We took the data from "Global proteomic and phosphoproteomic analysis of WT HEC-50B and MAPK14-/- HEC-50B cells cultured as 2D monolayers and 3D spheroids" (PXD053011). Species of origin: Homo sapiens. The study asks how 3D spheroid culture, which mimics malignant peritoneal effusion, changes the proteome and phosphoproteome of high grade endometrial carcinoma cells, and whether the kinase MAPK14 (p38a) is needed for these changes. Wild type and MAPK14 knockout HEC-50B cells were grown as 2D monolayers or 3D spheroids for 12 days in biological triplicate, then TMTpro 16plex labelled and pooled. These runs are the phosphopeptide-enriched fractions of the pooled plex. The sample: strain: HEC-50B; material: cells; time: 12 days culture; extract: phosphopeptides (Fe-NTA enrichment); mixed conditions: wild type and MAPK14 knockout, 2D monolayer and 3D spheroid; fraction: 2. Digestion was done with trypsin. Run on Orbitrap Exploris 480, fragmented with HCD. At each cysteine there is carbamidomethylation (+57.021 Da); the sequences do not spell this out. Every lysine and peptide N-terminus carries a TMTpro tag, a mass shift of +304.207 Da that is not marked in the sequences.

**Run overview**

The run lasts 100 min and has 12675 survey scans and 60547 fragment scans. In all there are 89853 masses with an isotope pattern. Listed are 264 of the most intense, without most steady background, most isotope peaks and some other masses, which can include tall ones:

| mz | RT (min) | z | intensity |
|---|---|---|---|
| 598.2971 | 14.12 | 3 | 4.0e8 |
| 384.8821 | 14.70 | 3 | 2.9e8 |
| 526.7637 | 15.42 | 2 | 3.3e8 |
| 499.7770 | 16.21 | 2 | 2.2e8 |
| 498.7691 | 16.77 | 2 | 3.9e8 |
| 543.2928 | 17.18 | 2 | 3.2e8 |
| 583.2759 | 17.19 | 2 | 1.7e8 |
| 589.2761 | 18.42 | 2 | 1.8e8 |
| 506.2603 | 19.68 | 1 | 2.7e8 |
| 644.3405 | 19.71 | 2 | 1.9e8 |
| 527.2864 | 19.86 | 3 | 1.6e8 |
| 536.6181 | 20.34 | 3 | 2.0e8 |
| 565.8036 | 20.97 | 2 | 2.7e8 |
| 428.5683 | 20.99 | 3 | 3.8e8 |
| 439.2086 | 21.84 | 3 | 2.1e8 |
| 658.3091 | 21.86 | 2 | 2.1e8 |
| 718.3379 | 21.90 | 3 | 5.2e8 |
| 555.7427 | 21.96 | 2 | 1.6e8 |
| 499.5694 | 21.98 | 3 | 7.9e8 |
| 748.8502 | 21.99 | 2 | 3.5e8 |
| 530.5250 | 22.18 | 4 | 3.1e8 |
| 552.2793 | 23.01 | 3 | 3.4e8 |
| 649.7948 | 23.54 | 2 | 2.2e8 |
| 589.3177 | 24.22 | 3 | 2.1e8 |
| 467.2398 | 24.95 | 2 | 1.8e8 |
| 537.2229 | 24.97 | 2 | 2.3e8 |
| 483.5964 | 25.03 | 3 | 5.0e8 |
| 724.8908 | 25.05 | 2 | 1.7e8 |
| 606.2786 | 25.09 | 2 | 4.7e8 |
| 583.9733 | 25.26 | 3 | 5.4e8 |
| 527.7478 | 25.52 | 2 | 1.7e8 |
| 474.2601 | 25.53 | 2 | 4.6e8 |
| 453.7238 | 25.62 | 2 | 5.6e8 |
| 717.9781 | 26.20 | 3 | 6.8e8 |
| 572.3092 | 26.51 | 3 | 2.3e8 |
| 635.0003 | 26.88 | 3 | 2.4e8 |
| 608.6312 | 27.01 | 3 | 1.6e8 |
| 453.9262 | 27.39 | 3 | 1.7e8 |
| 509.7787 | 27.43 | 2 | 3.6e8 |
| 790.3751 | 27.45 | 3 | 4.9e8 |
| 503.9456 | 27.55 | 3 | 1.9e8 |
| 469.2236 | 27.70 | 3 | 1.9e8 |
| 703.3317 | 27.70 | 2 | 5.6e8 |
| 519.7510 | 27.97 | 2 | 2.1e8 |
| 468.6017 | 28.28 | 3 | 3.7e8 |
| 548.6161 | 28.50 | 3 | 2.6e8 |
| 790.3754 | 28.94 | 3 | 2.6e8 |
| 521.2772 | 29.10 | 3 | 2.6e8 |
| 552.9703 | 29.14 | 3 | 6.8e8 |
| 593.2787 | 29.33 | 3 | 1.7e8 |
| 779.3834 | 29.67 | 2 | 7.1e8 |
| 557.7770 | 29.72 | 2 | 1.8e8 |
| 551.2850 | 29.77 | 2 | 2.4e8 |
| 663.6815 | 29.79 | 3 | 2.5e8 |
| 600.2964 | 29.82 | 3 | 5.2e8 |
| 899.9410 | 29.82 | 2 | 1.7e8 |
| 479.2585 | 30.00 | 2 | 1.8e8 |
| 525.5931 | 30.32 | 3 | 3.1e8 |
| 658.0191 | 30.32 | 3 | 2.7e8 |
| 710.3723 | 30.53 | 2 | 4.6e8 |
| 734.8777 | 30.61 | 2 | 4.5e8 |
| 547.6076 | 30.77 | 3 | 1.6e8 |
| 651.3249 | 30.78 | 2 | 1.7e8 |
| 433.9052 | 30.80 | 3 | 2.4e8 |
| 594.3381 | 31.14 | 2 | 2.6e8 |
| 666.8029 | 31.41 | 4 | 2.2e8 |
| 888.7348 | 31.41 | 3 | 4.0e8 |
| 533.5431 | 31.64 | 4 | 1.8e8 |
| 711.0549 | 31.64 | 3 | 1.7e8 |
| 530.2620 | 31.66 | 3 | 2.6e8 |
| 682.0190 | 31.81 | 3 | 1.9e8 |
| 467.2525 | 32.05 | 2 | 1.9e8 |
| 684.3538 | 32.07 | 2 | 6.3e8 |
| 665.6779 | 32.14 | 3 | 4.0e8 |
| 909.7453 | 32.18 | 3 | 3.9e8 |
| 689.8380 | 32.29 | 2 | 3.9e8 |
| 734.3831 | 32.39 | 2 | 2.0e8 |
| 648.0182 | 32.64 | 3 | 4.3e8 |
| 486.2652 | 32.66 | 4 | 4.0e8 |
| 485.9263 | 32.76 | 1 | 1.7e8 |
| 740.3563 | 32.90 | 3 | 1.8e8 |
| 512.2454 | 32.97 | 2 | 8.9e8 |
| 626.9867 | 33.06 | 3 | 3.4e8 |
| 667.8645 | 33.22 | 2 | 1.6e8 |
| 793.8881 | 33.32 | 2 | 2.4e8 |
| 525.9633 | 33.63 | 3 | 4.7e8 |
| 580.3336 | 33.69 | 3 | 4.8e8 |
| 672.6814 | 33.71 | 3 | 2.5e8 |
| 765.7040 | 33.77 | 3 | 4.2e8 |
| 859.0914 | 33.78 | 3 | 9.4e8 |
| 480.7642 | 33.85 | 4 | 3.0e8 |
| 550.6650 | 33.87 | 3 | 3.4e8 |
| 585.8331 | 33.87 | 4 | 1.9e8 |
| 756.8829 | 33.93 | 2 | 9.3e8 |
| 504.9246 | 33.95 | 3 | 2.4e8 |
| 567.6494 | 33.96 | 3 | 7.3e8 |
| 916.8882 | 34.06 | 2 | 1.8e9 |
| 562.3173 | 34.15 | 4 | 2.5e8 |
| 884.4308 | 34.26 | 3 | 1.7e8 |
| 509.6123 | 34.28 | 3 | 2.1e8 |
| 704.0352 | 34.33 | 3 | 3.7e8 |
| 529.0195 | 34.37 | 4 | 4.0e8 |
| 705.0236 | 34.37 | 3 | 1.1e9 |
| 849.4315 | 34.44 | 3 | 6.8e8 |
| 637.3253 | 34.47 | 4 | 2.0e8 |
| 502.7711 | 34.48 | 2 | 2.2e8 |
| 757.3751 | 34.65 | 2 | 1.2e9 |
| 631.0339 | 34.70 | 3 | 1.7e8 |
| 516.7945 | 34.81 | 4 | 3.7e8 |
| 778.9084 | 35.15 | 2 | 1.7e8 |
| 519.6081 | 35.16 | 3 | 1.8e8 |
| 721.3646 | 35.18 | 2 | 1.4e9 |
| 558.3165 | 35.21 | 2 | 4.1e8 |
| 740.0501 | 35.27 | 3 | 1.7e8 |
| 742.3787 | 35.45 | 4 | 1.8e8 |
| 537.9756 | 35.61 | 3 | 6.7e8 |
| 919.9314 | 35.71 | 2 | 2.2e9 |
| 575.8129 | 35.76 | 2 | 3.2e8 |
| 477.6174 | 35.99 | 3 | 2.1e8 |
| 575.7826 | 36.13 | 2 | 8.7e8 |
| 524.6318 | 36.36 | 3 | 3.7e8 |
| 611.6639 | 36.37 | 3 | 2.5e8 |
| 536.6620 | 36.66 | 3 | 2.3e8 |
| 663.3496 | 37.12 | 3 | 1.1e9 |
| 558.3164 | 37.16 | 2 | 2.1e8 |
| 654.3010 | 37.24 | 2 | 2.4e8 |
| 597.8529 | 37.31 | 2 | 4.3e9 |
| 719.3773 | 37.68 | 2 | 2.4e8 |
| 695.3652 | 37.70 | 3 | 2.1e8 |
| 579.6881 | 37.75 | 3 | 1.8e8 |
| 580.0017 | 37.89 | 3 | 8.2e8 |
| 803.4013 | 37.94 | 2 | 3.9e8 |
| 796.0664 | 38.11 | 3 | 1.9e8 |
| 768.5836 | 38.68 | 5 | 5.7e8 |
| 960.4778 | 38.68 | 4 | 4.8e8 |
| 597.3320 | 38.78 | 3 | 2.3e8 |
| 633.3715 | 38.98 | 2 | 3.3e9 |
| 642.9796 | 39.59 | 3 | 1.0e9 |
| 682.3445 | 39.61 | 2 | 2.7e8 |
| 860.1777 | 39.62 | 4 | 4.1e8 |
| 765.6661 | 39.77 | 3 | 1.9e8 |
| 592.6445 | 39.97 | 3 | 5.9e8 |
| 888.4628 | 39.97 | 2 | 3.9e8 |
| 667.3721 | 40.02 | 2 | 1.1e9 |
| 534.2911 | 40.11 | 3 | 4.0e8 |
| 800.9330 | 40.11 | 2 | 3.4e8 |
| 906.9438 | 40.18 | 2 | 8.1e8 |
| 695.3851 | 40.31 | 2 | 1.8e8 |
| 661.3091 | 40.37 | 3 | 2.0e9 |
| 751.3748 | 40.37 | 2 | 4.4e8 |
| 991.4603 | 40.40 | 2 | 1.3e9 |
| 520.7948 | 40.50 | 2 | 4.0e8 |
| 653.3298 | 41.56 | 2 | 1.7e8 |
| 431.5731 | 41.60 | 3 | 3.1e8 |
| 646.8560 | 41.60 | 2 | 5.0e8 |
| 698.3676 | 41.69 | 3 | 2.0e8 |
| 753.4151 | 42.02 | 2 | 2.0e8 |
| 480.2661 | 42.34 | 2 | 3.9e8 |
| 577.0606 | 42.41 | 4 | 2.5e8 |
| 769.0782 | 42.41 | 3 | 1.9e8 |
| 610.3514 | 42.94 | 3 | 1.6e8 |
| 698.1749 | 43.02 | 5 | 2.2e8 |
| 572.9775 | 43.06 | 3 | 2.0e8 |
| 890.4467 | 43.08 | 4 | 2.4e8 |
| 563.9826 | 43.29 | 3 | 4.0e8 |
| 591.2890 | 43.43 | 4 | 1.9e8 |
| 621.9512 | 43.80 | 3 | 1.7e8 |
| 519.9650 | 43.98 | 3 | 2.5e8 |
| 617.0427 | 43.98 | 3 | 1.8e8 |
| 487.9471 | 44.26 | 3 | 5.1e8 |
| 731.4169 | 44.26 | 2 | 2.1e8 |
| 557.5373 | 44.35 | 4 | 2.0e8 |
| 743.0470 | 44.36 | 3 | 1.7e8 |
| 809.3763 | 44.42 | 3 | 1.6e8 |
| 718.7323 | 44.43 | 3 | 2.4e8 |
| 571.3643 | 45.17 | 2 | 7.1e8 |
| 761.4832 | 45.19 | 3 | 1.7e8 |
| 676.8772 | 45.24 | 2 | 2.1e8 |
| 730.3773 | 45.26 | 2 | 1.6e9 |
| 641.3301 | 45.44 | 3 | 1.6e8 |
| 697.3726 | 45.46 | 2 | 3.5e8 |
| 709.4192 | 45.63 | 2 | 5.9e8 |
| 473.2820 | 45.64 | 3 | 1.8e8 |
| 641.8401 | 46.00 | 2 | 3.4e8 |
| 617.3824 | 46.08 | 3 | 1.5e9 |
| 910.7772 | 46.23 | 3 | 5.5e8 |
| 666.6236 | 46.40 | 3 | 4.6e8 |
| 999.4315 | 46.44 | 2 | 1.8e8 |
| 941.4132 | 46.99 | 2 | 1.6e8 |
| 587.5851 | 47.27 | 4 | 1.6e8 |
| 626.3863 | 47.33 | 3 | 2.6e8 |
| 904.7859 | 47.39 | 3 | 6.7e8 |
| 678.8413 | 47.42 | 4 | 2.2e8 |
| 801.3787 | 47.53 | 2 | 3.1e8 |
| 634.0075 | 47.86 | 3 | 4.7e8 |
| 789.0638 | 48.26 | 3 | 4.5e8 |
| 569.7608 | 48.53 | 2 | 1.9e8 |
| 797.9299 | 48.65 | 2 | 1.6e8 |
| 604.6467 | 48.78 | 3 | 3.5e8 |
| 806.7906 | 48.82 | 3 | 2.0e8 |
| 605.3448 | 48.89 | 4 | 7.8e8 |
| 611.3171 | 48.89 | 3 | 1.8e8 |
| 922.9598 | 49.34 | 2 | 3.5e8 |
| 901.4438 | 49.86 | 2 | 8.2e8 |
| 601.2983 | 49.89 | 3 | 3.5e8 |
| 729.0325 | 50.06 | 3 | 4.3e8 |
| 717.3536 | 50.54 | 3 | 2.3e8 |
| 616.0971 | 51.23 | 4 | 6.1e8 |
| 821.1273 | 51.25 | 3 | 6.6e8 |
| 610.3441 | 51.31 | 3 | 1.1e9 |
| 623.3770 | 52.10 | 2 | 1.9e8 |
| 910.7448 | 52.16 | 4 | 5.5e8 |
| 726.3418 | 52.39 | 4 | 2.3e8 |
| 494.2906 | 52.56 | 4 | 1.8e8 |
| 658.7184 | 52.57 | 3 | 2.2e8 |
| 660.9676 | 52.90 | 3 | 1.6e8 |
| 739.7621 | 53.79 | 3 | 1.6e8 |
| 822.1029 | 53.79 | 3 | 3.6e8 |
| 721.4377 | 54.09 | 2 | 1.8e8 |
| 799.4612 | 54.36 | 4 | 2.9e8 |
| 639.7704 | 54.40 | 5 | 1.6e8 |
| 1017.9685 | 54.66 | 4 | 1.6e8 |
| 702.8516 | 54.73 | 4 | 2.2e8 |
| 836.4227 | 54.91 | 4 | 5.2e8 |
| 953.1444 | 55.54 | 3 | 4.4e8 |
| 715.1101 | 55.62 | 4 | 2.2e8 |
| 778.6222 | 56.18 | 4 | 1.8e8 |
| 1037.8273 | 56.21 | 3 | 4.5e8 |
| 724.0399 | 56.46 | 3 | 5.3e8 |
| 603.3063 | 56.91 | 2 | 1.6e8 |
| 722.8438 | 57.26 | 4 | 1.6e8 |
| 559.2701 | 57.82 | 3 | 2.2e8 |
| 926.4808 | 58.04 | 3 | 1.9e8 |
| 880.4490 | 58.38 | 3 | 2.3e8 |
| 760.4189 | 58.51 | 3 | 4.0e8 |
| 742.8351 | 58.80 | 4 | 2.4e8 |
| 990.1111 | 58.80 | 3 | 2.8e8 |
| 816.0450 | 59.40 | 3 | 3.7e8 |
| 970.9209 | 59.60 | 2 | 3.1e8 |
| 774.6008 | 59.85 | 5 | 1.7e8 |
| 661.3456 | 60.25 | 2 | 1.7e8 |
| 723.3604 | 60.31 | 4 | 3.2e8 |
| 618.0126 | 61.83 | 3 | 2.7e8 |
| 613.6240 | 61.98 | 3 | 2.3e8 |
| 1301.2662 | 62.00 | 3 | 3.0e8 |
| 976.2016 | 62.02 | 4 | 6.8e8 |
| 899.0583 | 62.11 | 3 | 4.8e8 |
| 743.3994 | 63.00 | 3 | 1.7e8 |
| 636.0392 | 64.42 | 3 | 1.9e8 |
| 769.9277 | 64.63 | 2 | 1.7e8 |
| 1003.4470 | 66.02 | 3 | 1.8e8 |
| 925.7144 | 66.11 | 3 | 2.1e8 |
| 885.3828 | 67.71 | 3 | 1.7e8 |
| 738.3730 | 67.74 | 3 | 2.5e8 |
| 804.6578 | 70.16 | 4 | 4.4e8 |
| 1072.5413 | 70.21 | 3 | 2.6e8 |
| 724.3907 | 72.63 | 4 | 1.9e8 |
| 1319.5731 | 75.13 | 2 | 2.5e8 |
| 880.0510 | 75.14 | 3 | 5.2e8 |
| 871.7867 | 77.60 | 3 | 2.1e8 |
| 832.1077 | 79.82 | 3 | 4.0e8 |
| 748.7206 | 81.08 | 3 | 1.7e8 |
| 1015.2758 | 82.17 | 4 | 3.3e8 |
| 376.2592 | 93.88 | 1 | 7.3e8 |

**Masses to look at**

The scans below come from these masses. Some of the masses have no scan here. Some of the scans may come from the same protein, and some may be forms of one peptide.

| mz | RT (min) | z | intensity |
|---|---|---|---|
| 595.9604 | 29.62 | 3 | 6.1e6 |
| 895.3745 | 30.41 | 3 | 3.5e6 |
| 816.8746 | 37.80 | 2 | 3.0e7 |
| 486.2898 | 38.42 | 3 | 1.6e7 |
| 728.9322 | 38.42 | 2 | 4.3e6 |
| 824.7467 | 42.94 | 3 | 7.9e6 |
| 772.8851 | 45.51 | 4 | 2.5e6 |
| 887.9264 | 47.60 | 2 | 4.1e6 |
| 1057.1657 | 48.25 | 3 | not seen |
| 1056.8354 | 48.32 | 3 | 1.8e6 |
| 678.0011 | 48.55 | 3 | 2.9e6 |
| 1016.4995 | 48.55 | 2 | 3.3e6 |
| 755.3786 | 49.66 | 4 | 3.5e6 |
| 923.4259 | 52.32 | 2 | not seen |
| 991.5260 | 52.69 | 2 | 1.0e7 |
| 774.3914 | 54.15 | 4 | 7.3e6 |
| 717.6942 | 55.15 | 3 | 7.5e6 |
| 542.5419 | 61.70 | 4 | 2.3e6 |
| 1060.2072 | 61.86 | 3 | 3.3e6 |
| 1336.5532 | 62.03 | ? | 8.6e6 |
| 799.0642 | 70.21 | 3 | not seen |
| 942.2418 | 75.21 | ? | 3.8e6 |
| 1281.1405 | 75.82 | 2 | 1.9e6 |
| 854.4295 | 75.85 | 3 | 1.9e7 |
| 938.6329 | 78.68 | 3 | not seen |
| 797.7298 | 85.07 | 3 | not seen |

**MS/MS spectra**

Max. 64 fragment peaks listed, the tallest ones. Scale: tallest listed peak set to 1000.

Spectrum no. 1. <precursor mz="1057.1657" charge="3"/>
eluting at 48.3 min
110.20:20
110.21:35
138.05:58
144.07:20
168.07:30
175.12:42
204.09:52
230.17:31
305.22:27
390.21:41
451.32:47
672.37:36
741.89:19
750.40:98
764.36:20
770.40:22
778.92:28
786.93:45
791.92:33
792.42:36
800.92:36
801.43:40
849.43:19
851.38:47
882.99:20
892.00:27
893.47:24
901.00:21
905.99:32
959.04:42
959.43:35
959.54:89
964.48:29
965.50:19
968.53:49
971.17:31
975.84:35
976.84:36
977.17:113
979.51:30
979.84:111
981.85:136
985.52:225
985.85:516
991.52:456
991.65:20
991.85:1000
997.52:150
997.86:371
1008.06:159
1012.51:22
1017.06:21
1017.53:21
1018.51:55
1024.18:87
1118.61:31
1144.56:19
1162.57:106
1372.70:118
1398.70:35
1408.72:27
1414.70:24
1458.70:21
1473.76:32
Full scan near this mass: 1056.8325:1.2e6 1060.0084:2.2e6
Assigned peaks: 1372.70 y13+, 1162.57 y11+, 1024.18 precursor-H3PO4+++, 851.38 y8+, 175.12 y1+, 390.21 y3+, 672.37 b9-H3PO4++, 1473.76 y14+, 1118.61 b7+, 964.48 y9+, 305.22 cleaved tag, 893.47 y17-H3PO4++, 764.36 y7+, 1144.56 y11-H2O+
Best match: LREQGTES[Phospho]RSS[Phospho]TPLPTISSSAENTR at M+1 [30%] / LREQGTES[Phospho]RS[Phospho]STPLPTISSSAENTR at M+1 [25%] / LREQGTES[Phospho]RSST[Phospho]PLPTISSSAENTR at M+1 [15%]
These differ only in where the modification sits.

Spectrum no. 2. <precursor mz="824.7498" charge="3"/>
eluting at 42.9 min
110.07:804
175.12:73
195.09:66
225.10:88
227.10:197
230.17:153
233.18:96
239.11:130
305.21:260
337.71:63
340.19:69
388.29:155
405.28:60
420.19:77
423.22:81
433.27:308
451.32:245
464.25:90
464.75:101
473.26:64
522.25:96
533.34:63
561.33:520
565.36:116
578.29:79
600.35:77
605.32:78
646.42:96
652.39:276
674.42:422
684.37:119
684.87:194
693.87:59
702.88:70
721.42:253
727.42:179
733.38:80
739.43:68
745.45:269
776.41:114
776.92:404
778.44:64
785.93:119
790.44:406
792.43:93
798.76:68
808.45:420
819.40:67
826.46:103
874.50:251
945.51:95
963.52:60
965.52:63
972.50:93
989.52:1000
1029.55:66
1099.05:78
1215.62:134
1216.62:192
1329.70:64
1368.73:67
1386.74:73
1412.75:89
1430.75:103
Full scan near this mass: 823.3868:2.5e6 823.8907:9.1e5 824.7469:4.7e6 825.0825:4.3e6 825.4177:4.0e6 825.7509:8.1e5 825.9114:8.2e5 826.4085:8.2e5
Assigned peaks: 989.52 b6+, 110.07 immonium H, 561.33 b2+, 674.42 b3+, 808.45 y5-H3PO4+, 433.27 b1+, 652.39 y3+, 745.45 b4+, 305.21 cleaved tag, 721.42 y4-H3PO4+, 874.50 b5+, 451.32 y1+, 227.10 int. PE, 1216.62 b8+ 13C, 1215.62 b8+, 239.11 int. TH, 565.36 y2+, 522.25 y6++, 646.42 a3+, 945.51 y6-H3PO4+, 972.50 b6-NH3+, 225.10 int. HS, 578.29 int. PELTH, 340.19 int. PEL, 819.40 y4+, 473.26 y6-H3PO4++, 533.34 a2+, 405.28 a1+
Best match: QQIAEDPELTHSS[Phospho]SNK [75%] / QQIAEDPELTHS[Phospho]SSNK [20%]
These differ only in where the modification sits.

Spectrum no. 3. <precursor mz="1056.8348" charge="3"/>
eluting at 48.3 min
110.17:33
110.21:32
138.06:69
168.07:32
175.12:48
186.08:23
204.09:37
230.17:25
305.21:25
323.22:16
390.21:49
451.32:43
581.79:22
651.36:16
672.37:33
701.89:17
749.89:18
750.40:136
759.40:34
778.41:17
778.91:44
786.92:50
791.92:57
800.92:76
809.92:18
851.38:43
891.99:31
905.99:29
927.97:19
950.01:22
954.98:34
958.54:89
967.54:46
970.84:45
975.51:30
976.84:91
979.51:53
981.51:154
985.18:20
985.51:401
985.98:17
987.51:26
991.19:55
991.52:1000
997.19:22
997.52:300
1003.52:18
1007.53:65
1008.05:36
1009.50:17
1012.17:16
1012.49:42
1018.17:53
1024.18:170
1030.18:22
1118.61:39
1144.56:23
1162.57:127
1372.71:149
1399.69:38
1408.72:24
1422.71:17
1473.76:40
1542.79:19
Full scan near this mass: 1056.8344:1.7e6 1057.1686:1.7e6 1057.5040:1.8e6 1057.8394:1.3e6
Assigned peaks: 1024.18 precursor-H3PO4+++, 1372.71 y13+, 1162.57 y11+, 390.21 y3+, 175.12 y1+, 851.38 y8+, 1118.61 b7+, 759.40 b11-H3PO4++, 954.98 b14-H3PO4++, 672.37 b9-H3PO4++, 305.21 cleaved tag, 1144.56 y11-H2O+, 581.79 y11++, 1542.79 y15-H3PO4+
Best match: LREQGTES[Phospho]RSST[Phospho]PLPTISSSAENTR [45%] / LREQGTES[Phospho]RSS[Phospho]TPLPTISSSAENTR [20%] / LREQGTES[Phospho]RS[Phospho]STPLPTISSSAENTR [5%] / LREQGTESRS[Phospho]ST[Phospho]PLPTISSSAENTR [5%]
These differ only in where the modification sits.

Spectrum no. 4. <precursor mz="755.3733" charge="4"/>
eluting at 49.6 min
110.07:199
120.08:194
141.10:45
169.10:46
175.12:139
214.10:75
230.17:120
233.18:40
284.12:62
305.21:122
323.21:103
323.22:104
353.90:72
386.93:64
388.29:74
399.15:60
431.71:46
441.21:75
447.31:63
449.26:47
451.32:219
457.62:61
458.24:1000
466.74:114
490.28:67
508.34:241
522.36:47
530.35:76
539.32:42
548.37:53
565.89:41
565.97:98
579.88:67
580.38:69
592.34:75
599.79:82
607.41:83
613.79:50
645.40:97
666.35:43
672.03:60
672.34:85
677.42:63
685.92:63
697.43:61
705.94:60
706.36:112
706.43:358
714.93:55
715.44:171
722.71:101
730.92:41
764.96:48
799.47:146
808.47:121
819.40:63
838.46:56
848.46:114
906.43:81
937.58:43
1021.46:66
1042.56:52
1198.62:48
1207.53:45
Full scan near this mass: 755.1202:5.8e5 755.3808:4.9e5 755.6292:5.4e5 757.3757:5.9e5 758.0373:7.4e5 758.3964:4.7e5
Assigned peaks: 508.34 y2+, 451.32 y1+, 110.07 immonium H, 305.21 cleaved tag, 466.74 b6-H3PO4++, 323.21 y3++, 645.40 y3+, 592.34 y9++, 613.79 b8++
Best match: QGGRCS[Phospho]PVPGLSSS[Phospho]PSGSPLHGK at M+1 [50%] / QGGRCS[Phospho]PVPGLS[Phospho]SSPSGSPLHGK at M+1 [15%] / QGGRCS[Phospho]PVPGLSS[Phospho]SPSGSPLHGK at M+1 [10%]
These differ only in where the modification sits.

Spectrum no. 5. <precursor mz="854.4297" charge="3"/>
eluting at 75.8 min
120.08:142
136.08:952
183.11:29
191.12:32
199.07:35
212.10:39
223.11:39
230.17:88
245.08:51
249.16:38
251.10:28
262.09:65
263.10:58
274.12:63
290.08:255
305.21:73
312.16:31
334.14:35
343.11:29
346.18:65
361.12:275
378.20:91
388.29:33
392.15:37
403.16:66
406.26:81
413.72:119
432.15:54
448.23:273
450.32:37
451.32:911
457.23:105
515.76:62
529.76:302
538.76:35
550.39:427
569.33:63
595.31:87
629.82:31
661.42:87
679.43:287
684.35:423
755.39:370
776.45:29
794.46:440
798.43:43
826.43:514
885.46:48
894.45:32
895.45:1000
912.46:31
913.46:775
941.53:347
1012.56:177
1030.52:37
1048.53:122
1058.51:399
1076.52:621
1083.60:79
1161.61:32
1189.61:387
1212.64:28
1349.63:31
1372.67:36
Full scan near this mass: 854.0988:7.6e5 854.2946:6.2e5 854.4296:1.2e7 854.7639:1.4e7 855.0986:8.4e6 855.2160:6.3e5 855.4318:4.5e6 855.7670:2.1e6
Assigned peaks: 895.45 b6-H2O+, 136.08 immonium Y, 451.32 y1+, 913.46 b6+, 1076.52 b7+, 826.43 b5+, 794.46 y4+, 550.39 y2+, 684.35 b3+, 1058.51 b7-H2O+, 1189.61 b8+, 755.39 b4+, 941.53 y5+, 679.43 y3+, 361.12 int. CEA, 290.08 int. CE, 1012.56 y6+, 120.08 immonium F, 1048.53 a7+, 661.42 y3-H2O+, 406.26 b1+, 1083.60 y7+, 305.21 cleaved tag, 403.16 int. ICE, 262.09 int. CE-CO, 569.33 b2+, 274.12 int. IC, 263.10 int. FD, 432.15 int. CEAA, 245.08 int. DE, 885.46 a6+, 798.43 a5+, 223.11 int. SY-CO, 392.15 int. FDE, 1372.67 y9+, 334.14 int. AFD, 1161.61 a8+, 1349.63 b9+, 343.11 int. CEA-H2O, 776.45 y4-H2O+, 1212.64 y8+, 251.10 int. SY
Best match: TYDAASYICEAAFDEVK [99%]

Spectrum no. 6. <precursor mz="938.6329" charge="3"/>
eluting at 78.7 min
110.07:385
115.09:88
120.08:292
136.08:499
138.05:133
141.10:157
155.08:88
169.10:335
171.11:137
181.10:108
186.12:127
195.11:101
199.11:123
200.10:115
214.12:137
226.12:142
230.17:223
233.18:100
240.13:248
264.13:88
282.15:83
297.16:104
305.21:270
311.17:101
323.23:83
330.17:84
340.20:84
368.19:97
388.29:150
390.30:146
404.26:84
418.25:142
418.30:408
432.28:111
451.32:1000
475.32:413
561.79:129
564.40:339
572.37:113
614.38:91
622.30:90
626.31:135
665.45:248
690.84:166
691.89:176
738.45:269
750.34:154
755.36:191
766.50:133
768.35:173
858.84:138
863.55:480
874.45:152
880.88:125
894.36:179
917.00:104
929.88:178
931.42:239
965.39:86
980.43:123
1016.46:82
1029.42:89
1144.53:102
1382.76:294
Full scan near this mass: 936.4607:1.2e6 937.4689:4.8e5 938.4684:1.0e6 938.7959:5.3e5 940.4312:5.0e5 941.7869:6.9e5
Assigned peaks: nothing assigned
Best match: unidentified

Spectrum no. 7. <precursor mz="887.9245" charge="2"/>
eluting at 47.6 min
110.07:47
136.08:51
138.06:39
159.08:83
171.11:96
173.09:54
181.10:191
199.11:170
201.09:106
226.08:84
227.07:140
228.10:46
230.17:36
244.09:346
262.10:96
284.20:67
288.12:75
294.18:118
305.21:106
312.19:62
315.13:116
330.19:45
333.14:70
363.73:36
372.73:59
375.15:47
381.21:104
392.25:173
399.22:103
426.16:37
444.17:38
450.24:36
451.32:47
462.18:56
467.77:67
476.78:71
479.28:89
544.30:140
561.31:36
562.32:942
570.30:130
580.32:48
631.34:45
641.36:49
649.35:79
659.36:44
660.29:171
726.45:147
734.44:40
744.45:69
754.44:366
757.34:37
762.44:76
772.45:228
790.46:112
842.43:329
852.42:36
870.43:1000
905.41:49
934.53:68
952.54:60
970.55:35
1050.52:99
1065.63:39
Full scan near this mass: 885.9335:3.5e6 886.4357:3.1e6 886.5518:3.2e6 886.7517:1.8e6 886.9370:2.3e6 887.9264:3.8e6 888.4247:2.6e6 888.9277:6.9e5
Assigned peaks: 870.43 b5+, 562.32 b3-H3PO4+, 244.09 y2-H2O+, 842.43 a5+, 772.45 b5-H3PO4+, 181.10 int. PT-H2O, 392.25 b1+, 660.29 b3+, 199.11 int. PT, 294.18 int. LPT-H2O, 315.13 y3-H2O+, 305.21 cleaved tag, 201.09 int. AE, 399.22 int. PTIS, 1050.52 b7-H2O+, 262.10 y2+, 171.11 int. PT-CO, 479.28 b2+, 159.08 int. SA, 288.12 int. SAE, 333.14 y3+, 312.19 int. LPT, 173.09 int. AE-CO, 905.41 y9+, 375.15 int. SSAE, 659.36 b4-H3PO4+, 757.34 b4+, 852.42 b5-H2O+, 970.55 b7-H3PO4+
Best match: SST[Phospho]PLPTISSSAEN [95%]

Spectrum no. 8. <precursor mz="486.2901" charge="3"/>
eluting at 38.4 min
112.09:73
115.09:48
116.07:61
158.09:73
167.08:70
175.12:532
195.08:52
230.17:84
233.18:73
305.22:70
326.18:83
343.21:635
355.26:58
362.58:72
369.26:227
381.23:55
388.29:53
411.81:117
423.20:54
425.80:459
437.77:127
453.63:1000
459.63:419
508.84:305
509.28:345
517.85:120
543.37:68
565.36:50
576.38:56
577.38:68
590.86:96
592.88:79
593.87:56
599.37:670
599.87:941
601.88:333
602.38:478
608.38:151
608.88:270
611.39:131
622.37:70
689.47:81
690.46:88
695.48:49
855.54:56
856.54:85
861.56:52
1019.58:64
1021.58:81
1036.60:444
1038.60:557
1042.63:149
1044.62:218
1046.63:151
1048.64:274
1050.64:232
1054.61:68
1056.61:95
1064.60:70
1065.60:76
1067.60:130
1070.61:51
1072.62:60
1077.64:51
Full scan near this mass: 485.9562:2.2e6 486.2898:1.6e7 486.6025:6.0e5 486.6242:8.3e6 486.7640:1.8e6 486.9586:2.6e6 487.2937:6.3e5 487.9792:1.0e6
Assigned peaks: 453.63 precursor-H3PO4+++, 343.21 y3+, 175.12 y1+, 425.80 b2++, 509.28 y5-H3PO4+, 508.84 b4-H3PO4++, 369.26 b1++, 326.18 y3-NH3+, 592.88 b6-H3PO4++, 112.09 immonium R-NH3, 158.09 y1-NH3+, 305.22 cleaved tag, 622.37 y6-H3PO4+
Best match: KLPS[Phospho]PAR [95%]

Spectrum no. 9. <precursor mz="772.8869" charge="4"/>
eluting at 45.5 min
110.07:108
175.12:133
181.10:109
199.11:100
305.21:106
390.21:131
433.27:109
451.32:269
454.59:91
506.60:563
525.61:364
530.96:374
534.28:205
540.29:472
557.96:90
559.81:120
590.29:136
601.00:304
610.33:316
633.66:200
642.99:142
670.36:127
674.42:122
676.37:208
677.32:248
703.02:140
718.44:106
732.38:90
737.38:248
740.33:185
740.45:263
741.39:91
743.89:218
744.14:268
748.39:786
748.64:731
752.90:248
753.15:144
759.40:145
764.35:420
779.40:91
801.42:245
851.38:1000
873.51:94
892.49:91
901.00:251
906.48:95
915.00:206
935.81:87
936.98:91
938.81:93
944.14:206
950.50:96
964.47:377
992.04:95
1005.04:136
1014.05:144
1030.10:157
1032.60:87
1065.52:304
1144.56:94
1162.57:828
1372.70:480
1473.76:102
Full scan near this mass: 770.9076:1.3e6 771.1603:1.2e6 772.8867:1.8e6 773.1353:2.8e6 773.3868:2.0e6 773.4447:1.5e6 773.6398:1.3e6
Assigned peaks: 851.38 y8+, 1162.57 y11+, 748.39 precursor-H3PO4++++, 748.64 precursor-H3PO4++++ 13C, 1372.70 y13+, 764.35 y7+, 964.47 y9+, 1065.52 y10+, 677.32 y6+, 737.38 y14++, 915.00 b14-H3PO4++, 759.40 b11-H3PO4++, 1014.05 b16-H3PO4++, 642.99 b14+++, 590.29 y5+, 175.12 y1+, 390.21 y3+, 559.81 b7++, 181.10 int. TP-H2O, 305.21 cleaved tag, 1473.76 y14+, 199.11 int. TP, 1144.56 y11-H2O+, 936.98 y18-H3PO4++, 454.59 b9+++
Best match: LREQGTESRSS[Phospho]TPLPTISSSAENTR [45%] / LREQGTESRS[Phospho]STPLPTISSSAENTR [25%] / LREQGTES[Phospho]RSSTPLPTISSSAENTR [20%]
These differ only in where the modification sits.

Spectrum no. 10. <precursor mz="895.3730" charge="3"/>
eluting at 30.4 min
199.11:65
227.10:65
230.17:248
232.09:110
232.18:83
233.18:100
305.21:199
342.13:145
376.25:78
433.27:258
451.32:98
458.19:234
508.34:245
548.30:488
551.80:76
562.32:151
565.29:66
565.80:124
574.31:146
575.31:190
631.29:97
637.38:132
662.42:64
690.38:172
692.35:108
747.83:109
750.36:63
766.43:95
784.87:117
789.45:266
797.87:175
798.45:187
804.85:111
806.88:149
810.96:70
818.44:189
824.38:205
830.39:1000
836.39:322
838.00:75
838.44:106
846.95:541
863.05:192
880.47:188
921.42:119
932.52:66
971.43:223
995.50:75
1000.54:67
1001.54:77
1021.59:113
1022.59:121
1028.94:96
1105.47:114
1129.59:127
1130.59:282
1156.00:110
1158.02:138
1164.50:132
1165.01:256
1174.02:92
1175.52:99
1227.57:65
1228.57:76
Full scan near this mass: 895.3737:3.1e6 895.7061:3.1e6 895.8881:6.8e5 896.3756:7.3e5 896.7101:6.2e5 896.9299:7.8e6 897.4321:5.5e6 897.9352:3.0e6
Assigned peaks: 548.30 b2+, 433.27 b1+, 508.34 y2+, 305.21 cleaved tag, 880.47 y5+, 637.38 y3+, 692.35 y9-H2O++, 451.32 y1+, 766.43 y4+, 1228.57 y8-NH3+, 995.50 y6+, 1227.57 y8-H2O+, 750.36 y10-NH3++
Best match: QN[Deamidated]GS[Phospho]NDS[Phospho]DRYSDNEEGK [80%]

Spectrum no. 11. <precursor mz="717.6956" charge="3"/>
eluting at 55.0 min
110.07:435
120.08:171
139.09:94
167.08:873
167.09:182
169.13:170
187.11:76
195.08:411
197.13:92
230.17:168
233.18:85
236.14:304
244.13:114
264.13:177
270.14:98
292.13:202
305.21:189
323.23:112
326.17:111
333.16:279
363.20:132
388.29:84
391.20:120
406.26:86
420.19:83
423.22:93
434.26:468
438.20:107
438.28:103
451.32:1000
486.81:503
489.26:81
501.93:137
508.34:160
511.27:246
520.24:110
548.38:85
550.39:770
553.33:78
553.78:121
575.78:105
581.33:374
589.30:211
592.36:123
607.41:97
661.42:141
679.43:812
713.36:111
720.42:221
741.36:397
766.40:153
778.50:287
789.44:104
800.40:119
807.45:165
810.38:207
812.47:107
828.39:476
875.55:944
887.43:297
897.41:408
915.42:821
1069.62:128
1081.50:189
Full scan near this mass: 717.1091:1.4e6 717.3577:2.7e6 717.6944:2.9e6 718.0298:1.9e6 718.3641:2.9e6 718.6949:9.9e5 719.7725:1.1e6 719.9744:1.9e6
Assigned peaks: 451.32 y1+, 875.55 y5+, 915.42 b5+, 679.43 y3+, 550.39 y2+, 486.81 y6++, 828.39 b4+, 434.26 b1+, 897.41 b5-H2O+, 741.36 b3+, 581.33 b2+, 887.43 a5+, 778.50 y4+, 810.38 b4-H2O+, 1081.50 b7-H3PO4+, 305.21 cleaved tag, 120.08 immonium F, 169.13 int. PV-CO, 661.42 y3-H2O+, 800.40 a4+, 713.36 a3+, 326.17 int. PVE, 438.28 y5++, 423.22 int. PPVE, 197.13 int. PV, 406.26 a1+, 553.33 a2+
Best match: EFCSSPS[Phospho]PPVEVK [95%]

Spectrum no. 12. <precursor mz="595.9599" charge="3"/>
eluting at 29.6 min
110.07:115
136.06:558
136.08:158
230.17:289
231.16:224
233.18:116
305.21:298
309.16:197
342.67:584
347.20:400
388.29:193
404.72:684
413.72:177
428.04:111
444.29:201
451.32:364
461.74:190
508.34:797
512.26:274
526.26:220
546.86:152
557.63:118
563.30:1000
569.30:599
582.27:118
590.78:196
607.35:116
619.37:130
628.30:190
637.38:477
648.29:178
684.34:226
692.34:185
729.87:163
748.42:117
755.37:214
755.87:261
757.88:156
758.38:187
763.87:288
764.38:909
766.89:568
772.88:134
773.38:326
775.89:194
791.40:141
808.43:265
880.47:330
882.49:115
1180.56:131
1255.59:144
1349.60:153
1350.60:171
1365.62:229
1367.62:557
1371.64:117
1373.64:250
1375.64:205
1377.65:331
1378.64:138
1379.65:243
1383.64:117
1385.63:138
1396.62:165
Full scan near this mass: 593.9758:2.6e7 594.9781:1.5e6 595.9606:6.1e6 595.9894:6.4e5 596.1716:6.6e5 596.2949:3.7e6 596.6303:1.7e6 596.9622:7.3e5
Assigned peaks: 563.30 precursor-H3PO4+++, 508.34 y2+, 404.72 b4-H3PO4++, 637.38 y3+, 347.20 b3-H3PO4++, 451.32 y1+, 880.47 y5+, 305.21 cleaved tag, 808.43 b4-H3PO4+, 231.16 b1++, 526.26 b6-H3PO4++, 590.78 b7-H3PO4++, 461.74 b5-H3PO4++, 136.08 immonium Y, 1180.56 b7-H3PO4+, 619.37 y3-H2O+, 748.42 y4-H2O+, 607.35 b2-NH3+
Best match: RYS[Phospho]DNEEGK [99%]

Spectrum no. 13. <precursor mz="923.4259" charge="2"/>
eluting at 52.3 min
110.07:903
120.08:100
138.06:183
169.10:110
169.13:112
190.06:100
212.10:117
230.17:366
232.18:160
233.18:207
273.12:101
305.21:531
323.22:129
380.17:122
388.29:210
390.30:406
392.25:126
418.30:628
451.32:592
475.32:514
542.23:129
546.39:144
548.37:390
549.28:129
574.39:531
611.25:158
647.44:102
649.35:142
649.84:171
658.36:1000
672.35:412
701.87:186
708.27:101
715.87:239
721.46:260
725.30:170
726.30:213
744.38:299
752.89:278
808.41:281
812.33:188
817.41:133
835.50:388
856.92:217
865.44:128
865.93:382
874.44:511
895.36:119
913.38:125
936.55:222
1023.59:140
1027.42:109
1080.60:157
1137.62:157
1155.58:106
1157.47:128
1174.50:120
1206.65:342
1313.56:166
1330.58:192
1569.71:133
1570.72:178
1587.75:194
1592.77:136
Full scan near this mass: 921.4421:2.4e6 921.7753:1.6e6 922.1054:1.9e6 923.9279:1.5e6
Assigned peaks: 110.07 immonium H, 418.30 b1+, 305.21 cleaved tag, 574.39 b3+, 475.32 b2+, 874.44 precursor-H3PO4++, 672.35 b11-H3PO4++, 390.30 a1+, 835.50 b5+, 1206.65 b10-H3PO4+, 744.38 b13-H3PO4++, 808.41 b14-H3PO4++, 721.46 b4+, 715.87 b12-H3PO4++, 936.55 b6+, 1330.58 y14-H3PO4+, 812.33 y9-H3PO4+, 725.30 y8-H3PO4+, 611.25 y6-H3PO4+, 1137.62 b9+, 1080.60 b8+, 546.39 a3+, 1023.59 b7+, 542.23 y5+, 913.38 y10-H3PO4+, 1027.42 y11-H3PO4+, 273.12 int. SGQ, 120.08 immonium F
Best match: IGVFNTSGGS[Phospho]HSGQN [98%]

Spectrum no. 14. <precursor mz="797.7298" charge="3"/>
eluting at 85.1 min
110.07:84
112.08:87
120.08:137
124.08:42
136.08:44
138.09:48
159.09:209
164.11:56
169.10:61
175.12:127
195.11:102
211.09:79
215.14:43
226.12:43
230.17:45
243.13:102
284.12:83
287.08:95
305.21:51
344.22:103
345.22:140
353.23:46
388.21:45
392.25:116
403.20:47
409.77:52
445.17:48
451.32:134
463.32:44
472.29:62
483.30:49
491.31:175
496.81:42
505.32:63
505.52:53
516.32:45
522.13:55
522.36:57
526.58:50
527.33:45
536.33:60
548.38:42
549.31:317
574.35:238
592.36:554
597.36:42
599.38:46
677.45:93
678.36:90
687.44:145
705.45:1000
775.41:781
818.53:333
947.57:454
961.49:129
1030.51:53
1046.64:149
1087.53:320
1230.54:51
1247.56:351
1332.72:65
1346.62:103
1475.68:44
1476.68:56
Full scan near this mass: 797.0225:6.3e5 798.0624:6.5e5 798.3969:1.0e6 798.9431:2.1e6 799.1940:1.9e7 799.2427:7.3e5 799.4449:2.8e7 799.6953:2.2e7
Assigned peaks: 705.45 b4+, 775.41 y7+, 592.36 b3+, 947.57 b6+, 1247.56 y11-H3PO4+, 818.53 b5+, 1087.53 y10-H3PO4+, 549.31 y5+, 574.35 b3-H2O+, 159.09 immonium W, 491.31 b2+, 1046.64 b7+, 687.44 b4-H2O+, 345.22 y3+, 120.08 immonium F, 961.49 y8+, 175.12 y1+, 392.25 b1+, 1346.62 y12-H3PO4+, 243.13 int. LE, 677.45 a4+, 678.36 y6+, 284.12 int. PEG, 1332.72 b10-H3PO4+, 1476.68 y13-H3PO4+ 13C, 1030.51 y9-H3PO4+, 305.21 cleaved tag, 388.21 y7++, 1475.68 y13-H3PO4+, 463.32 a2+, 215.14 int. TL
Best match: SVTLLEVCGS[Phospho]WPEGFGLR [99%]

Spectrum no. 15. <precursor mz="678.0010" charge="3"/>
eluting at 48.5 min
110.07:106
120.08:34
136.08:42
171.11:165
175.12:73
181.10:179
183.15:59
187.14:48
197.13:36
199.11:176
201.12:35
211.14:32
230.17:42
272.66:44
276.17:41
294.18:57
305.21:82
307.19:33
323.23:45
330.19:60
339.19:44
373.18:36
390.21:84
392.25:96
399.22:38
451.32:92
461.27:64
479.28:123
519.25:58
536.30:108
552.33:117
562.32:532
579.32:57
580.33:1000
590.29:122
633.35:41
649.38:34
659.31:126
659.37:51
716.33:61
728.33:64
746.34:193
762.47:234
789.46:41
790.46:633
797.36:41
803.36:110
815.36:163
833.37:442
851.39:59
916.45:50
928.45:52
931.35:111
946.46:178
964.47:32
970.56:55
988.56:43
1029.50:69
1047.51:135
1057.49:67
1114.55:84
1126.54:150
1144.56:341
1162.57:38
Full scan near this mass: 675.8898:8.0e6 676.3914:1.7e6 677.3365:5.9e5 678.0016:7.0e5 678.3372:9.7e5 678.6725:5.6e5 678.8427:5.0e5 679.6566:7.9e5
Relative to scan 7, this peptide measures about 257.15 Da heavier. The peaks in common include scan 7's b1+ and b2+. Moved by the same mass: that scan's y2+ to 519.25 (y4+ here), y3+ to 590.29 (y5+ here).
Assigned peaks: 580.33 b3+, 790.46 b5+, 562.32 b3-H2O+, 833.37 y8-H3PO4+, 1144.56 y11-H3PO4+, 762.47 a5+, 746.34 y7-H3PO4+, 181.10 int. TP-H2O, 946.46 y9-H3PO4+, 199.11 int. TP, 171.11 int. TP-CO, 1047.51 y10-H3PO4+, 659.31 y6-H3PO4+, 479.28 b2+, 590.29 y5+, 552.33 a3+, 931.35 y8+, 392.25 b1+, 390.21 y3+, 305.21 cleaved tag, 175.12 y1+, 461.27 b2-H2O+, 183.15 int. PL-CO, 519.25 y4+, 970.56 b7-H2O+, 659.37 b4-H2O+, 988.56 b7+, 276.17 y2+, 399.22 int. STPL, 373.18 y3-NH3+, 201.12 int. IS, 211.14 int. PL
Best match: SSTPLPTISSS[Phospho]AENTR [95%]

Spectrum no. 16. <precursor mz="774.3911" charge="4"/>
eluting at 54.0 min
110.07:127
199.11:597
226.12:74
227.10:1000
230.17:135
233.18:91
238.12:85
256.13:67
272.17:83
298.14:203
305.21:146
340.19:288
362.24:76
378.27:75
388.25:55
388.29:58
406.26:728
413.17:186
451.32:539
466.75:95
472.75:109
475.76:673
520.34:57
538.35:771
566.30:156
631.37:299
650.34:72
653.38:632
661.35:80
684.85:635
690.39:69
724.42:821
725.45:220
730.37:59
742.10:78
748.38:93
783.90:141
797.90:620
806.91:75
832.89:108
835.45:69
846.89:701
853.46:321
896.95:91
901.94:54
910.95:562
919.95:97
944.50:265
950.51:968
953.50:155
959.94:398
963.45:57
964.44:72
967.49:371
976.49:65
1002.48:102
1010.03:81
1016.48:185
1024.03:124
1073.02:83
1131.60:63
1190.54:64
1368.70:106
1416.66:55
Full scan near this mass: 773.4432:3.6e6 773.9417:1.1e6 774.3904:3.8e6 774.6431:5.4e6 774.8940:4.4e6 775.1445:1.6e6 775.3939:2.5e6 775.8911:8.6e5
Assigned peaks: 227.10 int. PE, 950.51 y6+, 724.42 y4+, 538.35 y2+, 406.26 b1+, 846.89 b12++, 475.76 y6++, 684.85 b10-H3PO4++, 653.38 y3+, 797.90 b12-H3PO4++, 199.11 int. PE-CO, 910.95 b14-H3PO4++, 451.32 y1+, 959.94 b14++, 967.49 b15-H3PO4++, 853.46 y5+, 631.37 b3+, 340.19 int. PEL, 298.14 int. PEA, 413.17 int. PEAD, 1016.48 b15++, 566.30 b7++, 305.21 cleaved tag, 1024.03 b16-H3PO4++, 1368.70 b10-H3PO4+, 466.75 y6-H2O++, 1073.02 b16++, 378.27 a1+, 226.12 int. PQ, 650.34 b9++, 835.45 y5-H2O+, 1131.60 b7+, 520.34 y2-H2O+
Best match: TPQPCSRPAS[Phospho]PEPELLPEADSK [99%]

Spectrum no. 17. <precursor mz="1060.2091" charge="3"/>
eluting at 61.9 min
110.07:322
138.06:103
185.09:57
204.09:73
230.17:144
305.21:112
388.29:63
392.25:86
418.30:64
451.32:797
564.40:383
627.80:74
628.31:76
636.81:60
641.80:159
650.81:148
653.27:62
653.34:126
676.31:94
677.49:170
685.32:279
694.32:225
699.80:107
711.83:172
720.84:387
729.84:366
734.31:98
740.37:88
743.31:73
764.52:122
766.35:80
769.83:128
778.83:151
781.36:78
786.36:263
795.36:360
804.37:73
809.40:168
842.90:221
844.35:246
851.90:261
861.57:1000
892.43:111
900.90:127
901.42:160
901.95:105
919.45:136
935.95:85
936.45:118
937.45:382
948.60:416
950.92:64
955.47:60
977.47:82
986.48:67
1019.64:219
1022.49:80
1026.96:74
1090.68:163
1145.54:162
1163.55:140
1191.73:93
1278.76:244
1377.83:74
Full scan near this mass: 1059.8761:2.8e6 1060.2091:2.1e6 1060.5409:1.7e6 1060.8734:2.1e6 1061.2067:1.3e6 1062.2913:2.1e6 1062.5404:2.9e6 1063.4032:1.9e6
Assigned peaks: 861.57 y5+, 451.32 y1+, 948.60 y6+, 564.40 y2+, 937.45 b7-H3PO4+, 729.84 b12-H3PO4++, 795.36 b13-H3PO4++, 110.07 immonium H, 851.90 b14-H3PO4++, 844.35 b13++, 1278.76 y10+, 694.32 b11-H3PO4++, 1019.64 y7+, 677.49 y3+, 809.40 b6-H3PO4+, 1090.68 y8+, 778.83 b12++, 650.81 b10-H3PO4++, 1163.55 b9-H3PO4+, 769.83 b12-H2O++, 900.90 b14++, 653.34 b4+, 764.52 y4+, 305.21 cleaved tag, 699.80 b10++, 734.31 b11-H2O++, 1191.73 y9+, 740.37 b5+, 392.25 b1+, 1377.83 y11+, 743.31 b11++, 653.27 int. PEHSAM, 185.09 int. SP
Best match: SSSSSS[Phospho]QPEHSAMLVSTAASPSLIK at M+1 [95%]

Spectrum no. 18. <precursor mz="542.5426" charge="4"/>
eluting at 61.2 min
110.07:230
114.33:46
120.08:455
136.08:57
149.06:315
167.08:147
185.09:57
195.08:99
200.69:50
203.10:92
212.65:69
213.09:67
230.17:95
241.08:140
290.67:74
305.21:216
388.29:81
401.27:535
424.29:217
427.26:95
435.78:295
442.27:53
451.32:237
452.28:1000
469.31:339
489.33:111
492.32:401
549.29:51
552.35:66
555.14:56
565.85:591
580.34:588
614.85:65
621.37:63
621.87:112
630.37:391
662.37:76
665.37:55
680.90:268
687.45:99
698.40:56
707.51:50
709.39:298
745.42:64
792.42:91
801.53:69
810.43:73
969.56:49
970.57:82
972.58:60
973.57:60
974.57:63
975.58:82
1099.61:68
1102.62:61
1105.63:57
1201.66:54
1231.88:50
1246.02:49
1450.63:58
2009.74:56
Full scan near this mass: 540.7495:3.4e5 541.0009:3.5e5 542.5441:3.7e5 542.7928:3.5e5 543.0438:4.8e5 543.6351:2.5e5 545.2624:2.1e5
Assigned peaks: 452.28 b1+, 565.85 y7-H3PO4++, 580.34 b2+, 401.27 y4++, 120.08 immonium F, 492.32 y6-H3PO4++, 630.37 y8-H3PO4++, 709.39 b3+, 435.78 y5-H3PO4++, 680.90 y9-H3PO4++, 451.32 y1+, 424.29 a1+, 305.21 cleaved tag, 687.45 y3-NH3+, 792.42 b4-H2O+, 810.43 b4+, 801.53 y4+, 552.35 a2+, 614.85 y7++, 745.42 y10-H3PO4++
Best match: FQETEFLS[Phospho]PPRK [99%]

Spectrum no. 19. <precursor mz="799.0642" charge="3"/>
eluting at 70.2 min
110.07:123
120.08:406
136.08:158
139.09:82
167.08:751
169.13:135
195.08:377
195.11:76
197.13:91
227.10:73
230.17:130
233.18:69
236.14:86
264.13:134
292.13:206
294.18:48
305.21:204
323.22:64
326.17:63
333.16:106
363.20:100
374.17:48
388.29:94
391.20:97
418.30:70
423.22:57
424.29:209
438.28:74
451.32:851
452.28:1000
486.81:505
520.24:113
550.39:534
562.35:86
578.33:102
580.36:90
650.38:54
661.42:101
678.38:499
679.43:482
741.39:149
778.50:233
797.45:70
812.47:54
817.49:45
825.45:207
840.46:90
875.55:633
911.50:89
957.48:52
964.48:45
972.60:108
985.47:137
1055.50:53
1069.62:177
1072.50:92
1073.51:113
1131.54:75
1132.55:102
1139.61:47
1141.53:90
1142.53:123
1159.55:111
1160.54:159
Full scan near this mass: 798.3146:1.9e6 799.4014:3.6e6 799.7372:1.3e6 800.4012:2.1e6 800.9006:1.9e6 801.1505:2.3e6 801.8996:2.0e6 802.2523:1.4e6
Compared with scan 11, this peptide measures about 244.11 Da heavier. Recurring here: that scan's y1+, y2+, y3+, y4+, y5+, y5++ and y6++. Shifted by that mass: scan 11's b1+ to 678.38 (b3+ here), b2+ to 825.45 (b4+ here), b3+ to 985.47 (b5+ here), b4+ to 1072.50 (b6+ here), b5+ to 1159.55 (b7+ here).
Assigned peaks: 452.28 b1+, 451.32 y1+, 875.55 y5+, 550.39 y2+, 486.81 y6++, 678.38 b3+, 679.43 y3+, 120.08 immonium F, 778.50 y4+, 424.29 a1+, 825.45 b4+, 305.21 cleaved tag, 1160.54 b7+ 13C, 985.47 b5+, 169.13 int. PV-CO, 1142.53 b7-H2O+ 13C, 1073.51 b6+ 13C, 1159.55 b7+, 972.60 y6+, 1132.55 a7+ 13C, 661.42 y3-H2O+, 1072.50 b6+, 197.13 int. PV, 1141.53 b7-H2O+, 195.11 int. PP, 1131.54 a7+, 438.28 y5++, 227.10 int. PE, 797.45 a4+, 326.17 int. PVE, 423.22 int. PPVE, 650.38 a3+, 957.48 a5+, 374.17 int. PEF, 294.18 int. PPV
Best match: FPEFCSSPS[Phospho]PPVEVK [80%] / FPEFCSS[Phospho]PSPPVEVK [10%]
These differ only in where the modification sits.

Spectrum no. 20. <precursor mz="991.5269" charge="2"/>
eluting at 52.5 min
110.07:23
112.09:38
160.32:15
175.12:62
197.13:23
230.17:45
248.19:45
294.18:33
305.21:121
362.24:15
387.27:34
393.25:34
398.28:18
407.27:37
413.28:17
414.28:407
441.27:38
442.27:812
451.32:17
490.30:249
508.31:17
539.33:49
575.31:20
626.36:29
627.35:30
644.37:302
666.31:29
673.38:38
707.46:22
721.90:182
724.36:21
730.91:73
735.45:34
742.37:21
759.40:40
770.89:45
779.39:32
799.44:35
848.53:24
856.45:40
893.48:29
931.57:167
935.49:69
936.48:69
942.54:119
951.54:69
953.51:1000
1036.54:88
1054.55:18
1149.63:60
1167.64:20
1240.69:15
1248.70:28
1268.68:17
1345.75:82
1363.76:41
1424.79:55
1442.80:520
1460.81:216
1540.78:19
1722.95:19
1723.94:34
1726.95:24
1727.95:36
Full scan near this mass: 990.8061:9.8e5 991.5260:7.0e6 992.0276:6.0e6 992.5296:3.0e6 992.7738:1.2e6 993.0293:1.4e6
Assigned peaks: 953.51 y8+, 442.27 b1+, 1442.80 y13-H3PO4+, 414.28 a1+, 644.37 y5+, 721.90 y13-H3PO4++, 931.57 b6-H3PO4+, 305.21 cleaved tag, 942.54 precursor-H3PO4++, 1036.54 y9-H3PO4+, 1345.75 y12-H3PO4+, 935.49 y8-H2O+, 936.48 y8-NH3+, 175.12 y1+, 1149.63 y10-H3PO4+, 539.33 b2+, 770.89 y13++, 759.40 y6+, 856.45 y7+, 112.09 immonium R-NH3, 673.38 y12-H3PO4++, 407.27 int. PPVL, 735.45 b4+, 387.27 y3+, 294.18 int. PPV, 627.35 y5-NH3+, 666.31 int. PPDQEV, 626.36 y5-H2O+, 1248.70 y11-H3PO4+, 848.53 b5+, 197.13 int. PV, 110.07 immonium H, 707.46 a4+, 742.37 y6-NH3+, 575.31 y10-H3PO4++, 1540.78 y13+, 1240.69 b9-H3PO4+
Best match: HPPVLT[Phospho]PPDQEVIR [99%]

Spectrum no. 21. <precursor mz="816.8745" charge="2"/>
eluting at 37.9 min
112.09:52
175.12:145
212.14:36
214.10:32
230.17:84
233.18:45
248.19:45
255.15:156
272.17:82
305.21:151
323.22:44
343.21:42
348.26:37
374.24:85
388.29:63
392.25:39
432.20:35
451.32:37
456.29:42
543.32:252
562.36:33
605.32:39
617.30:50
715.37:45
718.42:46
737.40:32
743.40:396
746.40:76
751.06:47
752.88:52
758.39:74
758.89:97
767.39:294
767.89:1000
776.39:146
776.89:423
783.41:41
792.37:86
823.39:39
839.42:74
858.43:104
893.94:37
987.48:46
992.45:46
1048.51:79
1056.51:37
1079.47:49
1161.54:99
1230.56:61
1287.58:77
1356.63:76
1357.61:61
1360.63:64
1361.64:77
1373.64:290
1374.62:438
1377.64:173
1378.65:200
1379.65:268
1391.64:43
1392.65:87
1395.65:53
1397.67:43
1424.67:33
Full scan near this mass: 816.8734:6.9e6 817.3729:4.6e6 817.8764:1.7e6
Assigned peaks: 767.89 precursor-H3PO4++, 743.40 y7+, 543.32 y5+, 255.15 y2-NH3+, 305.21 cleaved tag, 175.12 y1+, 858.43 y8+, 1161.54 y11+, 792.37 b5-H3PO4+, 272.17 y2+, 112.09 immonium R-NH3, 987.48 y9+, 992.45 b7-H3PO4+, 343.21 y3+, 456.29 y4+
Best match: S[Phospho]SSEDAESLAPR [65%] / SSS[Phospho]EDAESLAPR [25%] / SS[Phospho]SEDAESLAPR [10%]
These differ only in where the modification sits.

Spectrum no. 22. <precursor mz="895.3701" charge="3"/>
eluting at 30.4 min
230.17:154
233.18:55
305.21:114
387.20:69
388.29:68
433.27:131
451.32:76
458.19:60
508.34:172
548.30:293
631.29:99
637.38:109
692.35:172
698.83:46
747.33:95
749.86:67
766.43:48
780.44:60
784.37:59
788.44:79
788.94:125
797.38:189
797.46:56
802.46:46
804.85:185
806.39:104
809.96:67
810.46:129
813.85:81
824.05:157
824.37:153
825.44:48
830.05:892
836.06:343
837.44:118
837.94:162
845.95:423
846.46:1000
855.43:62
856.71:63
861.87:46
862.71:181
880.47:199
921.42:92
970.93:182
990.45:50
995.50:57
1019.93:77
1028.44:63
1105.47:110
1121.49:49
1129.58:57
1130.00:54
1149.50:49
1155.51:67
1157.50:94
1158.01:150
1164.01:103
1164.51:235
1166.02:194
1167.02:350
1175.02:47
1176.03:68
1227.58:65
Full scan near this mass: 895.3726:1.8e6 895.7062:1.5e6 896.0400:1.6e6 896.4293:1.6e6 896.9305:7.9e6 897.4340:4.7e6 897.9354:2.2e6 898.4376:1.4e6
Relative to scan 12, the neutral mass is about 898.23 Da heavier. Recurring here: scan 12's y1+, y2+, y3+ and y5+.
Assigned peaks: 548.30 b2+, 880.47 y5+, 862.71 precursor-H3PO4+++, 692.35 y9-H2O++, 508.34 y2+, 433.27 b1+, 305.21 cleaved tag, 637.38 y3+, 1019.93 y15-H3PO4++, 451.32 y1+, 749.86 y10-H2O++, 1227.58 y8-H2O+, 995.50 y6+, 766.43 y4+
Best match: QN[Deamidated]GS[Phospho]NDS[Phospho]DRYSDNEEGK [80%]

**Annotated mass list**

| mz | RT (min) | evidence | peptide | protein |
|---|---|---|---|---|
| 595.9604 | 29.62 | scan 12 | RYS[Phospho]DNEEGK | TMPO |
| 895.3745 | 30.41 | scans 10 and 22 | QN[Deamidated]GS[Phospho]NDS[Phospho]DRYSDNEEGK (uncertain) | TMPO, if the peptide is right |
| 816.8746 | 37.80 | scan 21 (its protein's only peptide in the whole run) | S[Phospho]SSEDAESLAPR (site uncertain) | LARP7 (rests on one peptide) |
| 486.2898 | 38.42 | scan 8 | KLPS[Phospho]PAR | KIF1A |
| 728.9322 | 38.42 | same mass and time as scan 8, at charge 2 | KLPS[Phospho]PAR | KIF1A |
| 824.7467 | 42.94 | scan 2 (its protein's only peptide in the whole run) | QQIAEDPELTHSS[Phospho]SNK (site uncertain) | RAB23 (rests on one peptide) |
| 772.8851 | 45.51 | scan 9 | LREQGTESRSS[Phospho]TPLPTISSSAENTR (site uncertain) | TMPO |
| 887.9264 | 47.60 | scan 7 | SST[Phospho]PLPTISSSAEN | TMPO |
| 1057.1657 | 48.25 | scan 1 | LREQGTES[Phospho]RSS[Phospho]TPLPTISSSAENTR at M+1 (only a guess) | TMPO, if the peptide is right |
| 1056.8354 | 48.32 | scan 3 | LREQGTES[Phospho]RSST[Phospho]PLPTISSSAENTR (only a guess) | TMPO, if the peptide is right |
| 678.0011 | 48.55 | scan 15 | SSTPLPTISSS[Phospho]AENTR | TMPO |
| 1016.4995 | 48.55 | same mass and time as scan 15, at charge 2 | SSTPLPTISSS[Phospho]AENTR | TMPO |
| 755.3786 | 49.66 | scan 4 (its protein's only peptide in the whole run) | QGGRCS[Phospho]PVPGLSSS[Phospho]PSGSPLHGK at M+1 (uncertain) | BCAS3, if the peptide is right (rests on one peptide) |
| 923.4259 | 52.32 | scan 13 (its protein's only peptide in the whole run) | IGVFNTSGGS[Phospho]HSGQN | RAB23 (rests on one peptide) |
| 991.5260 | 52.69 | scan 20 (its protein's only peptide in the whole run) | HPPVLT[Phospho]PPDQEVIR | PRKCB (rests on one peptide) |
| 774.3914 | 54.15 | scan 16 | TPQPCSRPAS[Phospho]PEPELLPEADSK | KIF1A |
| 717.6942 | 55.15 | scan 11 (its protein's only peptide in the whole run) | EFCSSPS[Phospho]PPVEVK | INTS3 (rests on one peptide) |
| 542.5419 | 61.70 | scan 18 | FQETEFLS[Phospho]PPRK | TMPO |
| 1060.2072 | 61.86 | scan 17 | SSSSSS[Phospho]QPEHSAMLVSTAASPSLIK at M+1 | TMPO |
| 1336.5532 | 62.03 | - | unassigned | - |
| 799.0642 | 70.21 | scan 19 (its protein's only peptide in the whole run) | FPEFCSSPS[Phospho]PPVEVK (site uncertain) | INTS3 (rests on one peptide) |
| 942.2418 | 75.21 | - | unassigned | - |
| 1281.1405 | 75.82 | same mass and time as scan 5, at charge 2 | TYDAASYICEAAFDEVK | TMPO |
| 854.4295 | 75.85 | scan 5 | TYDAASYICEAAFDEVK | TMPO |
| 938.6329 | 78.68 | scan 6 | unassigned | - |
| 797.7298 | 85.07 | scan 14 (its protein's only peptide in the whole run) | SVTLLEVCGS[Phospho]WPEGFGLR | BCAS3 (rests on one peptide) |

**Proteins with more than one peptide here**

- Scans 2 and 13: 2 peptides of Ras-related protein Rab-23 (RAB23, Q9ULC3). These scans cover residues 175-205 of its 237 residues.
- Scans 5, 7, 9, 12, 15, 17 and 18: 7 peptides of Lamina-associated polypeptide 2, isoform alpha (TMPO, P42166). These scans cover residues 149-173, 182-190, 291-315, 417-428 and 621-637 of its 694 residues. Scans 1, 3, 10 and 22 may belong here too.
- Scans 8 and 16: 2 peptides of Kinesin-like protein KIF1A (KIF1A, Q12756). These scans cover residues 1523-1551 of its 1690 residues.
- Scans 11 and 19: 2 peptides of Integrator complex subunit 3 (INTS3, Q68E01). These scans cover residues 494-508 of its 1043 residues.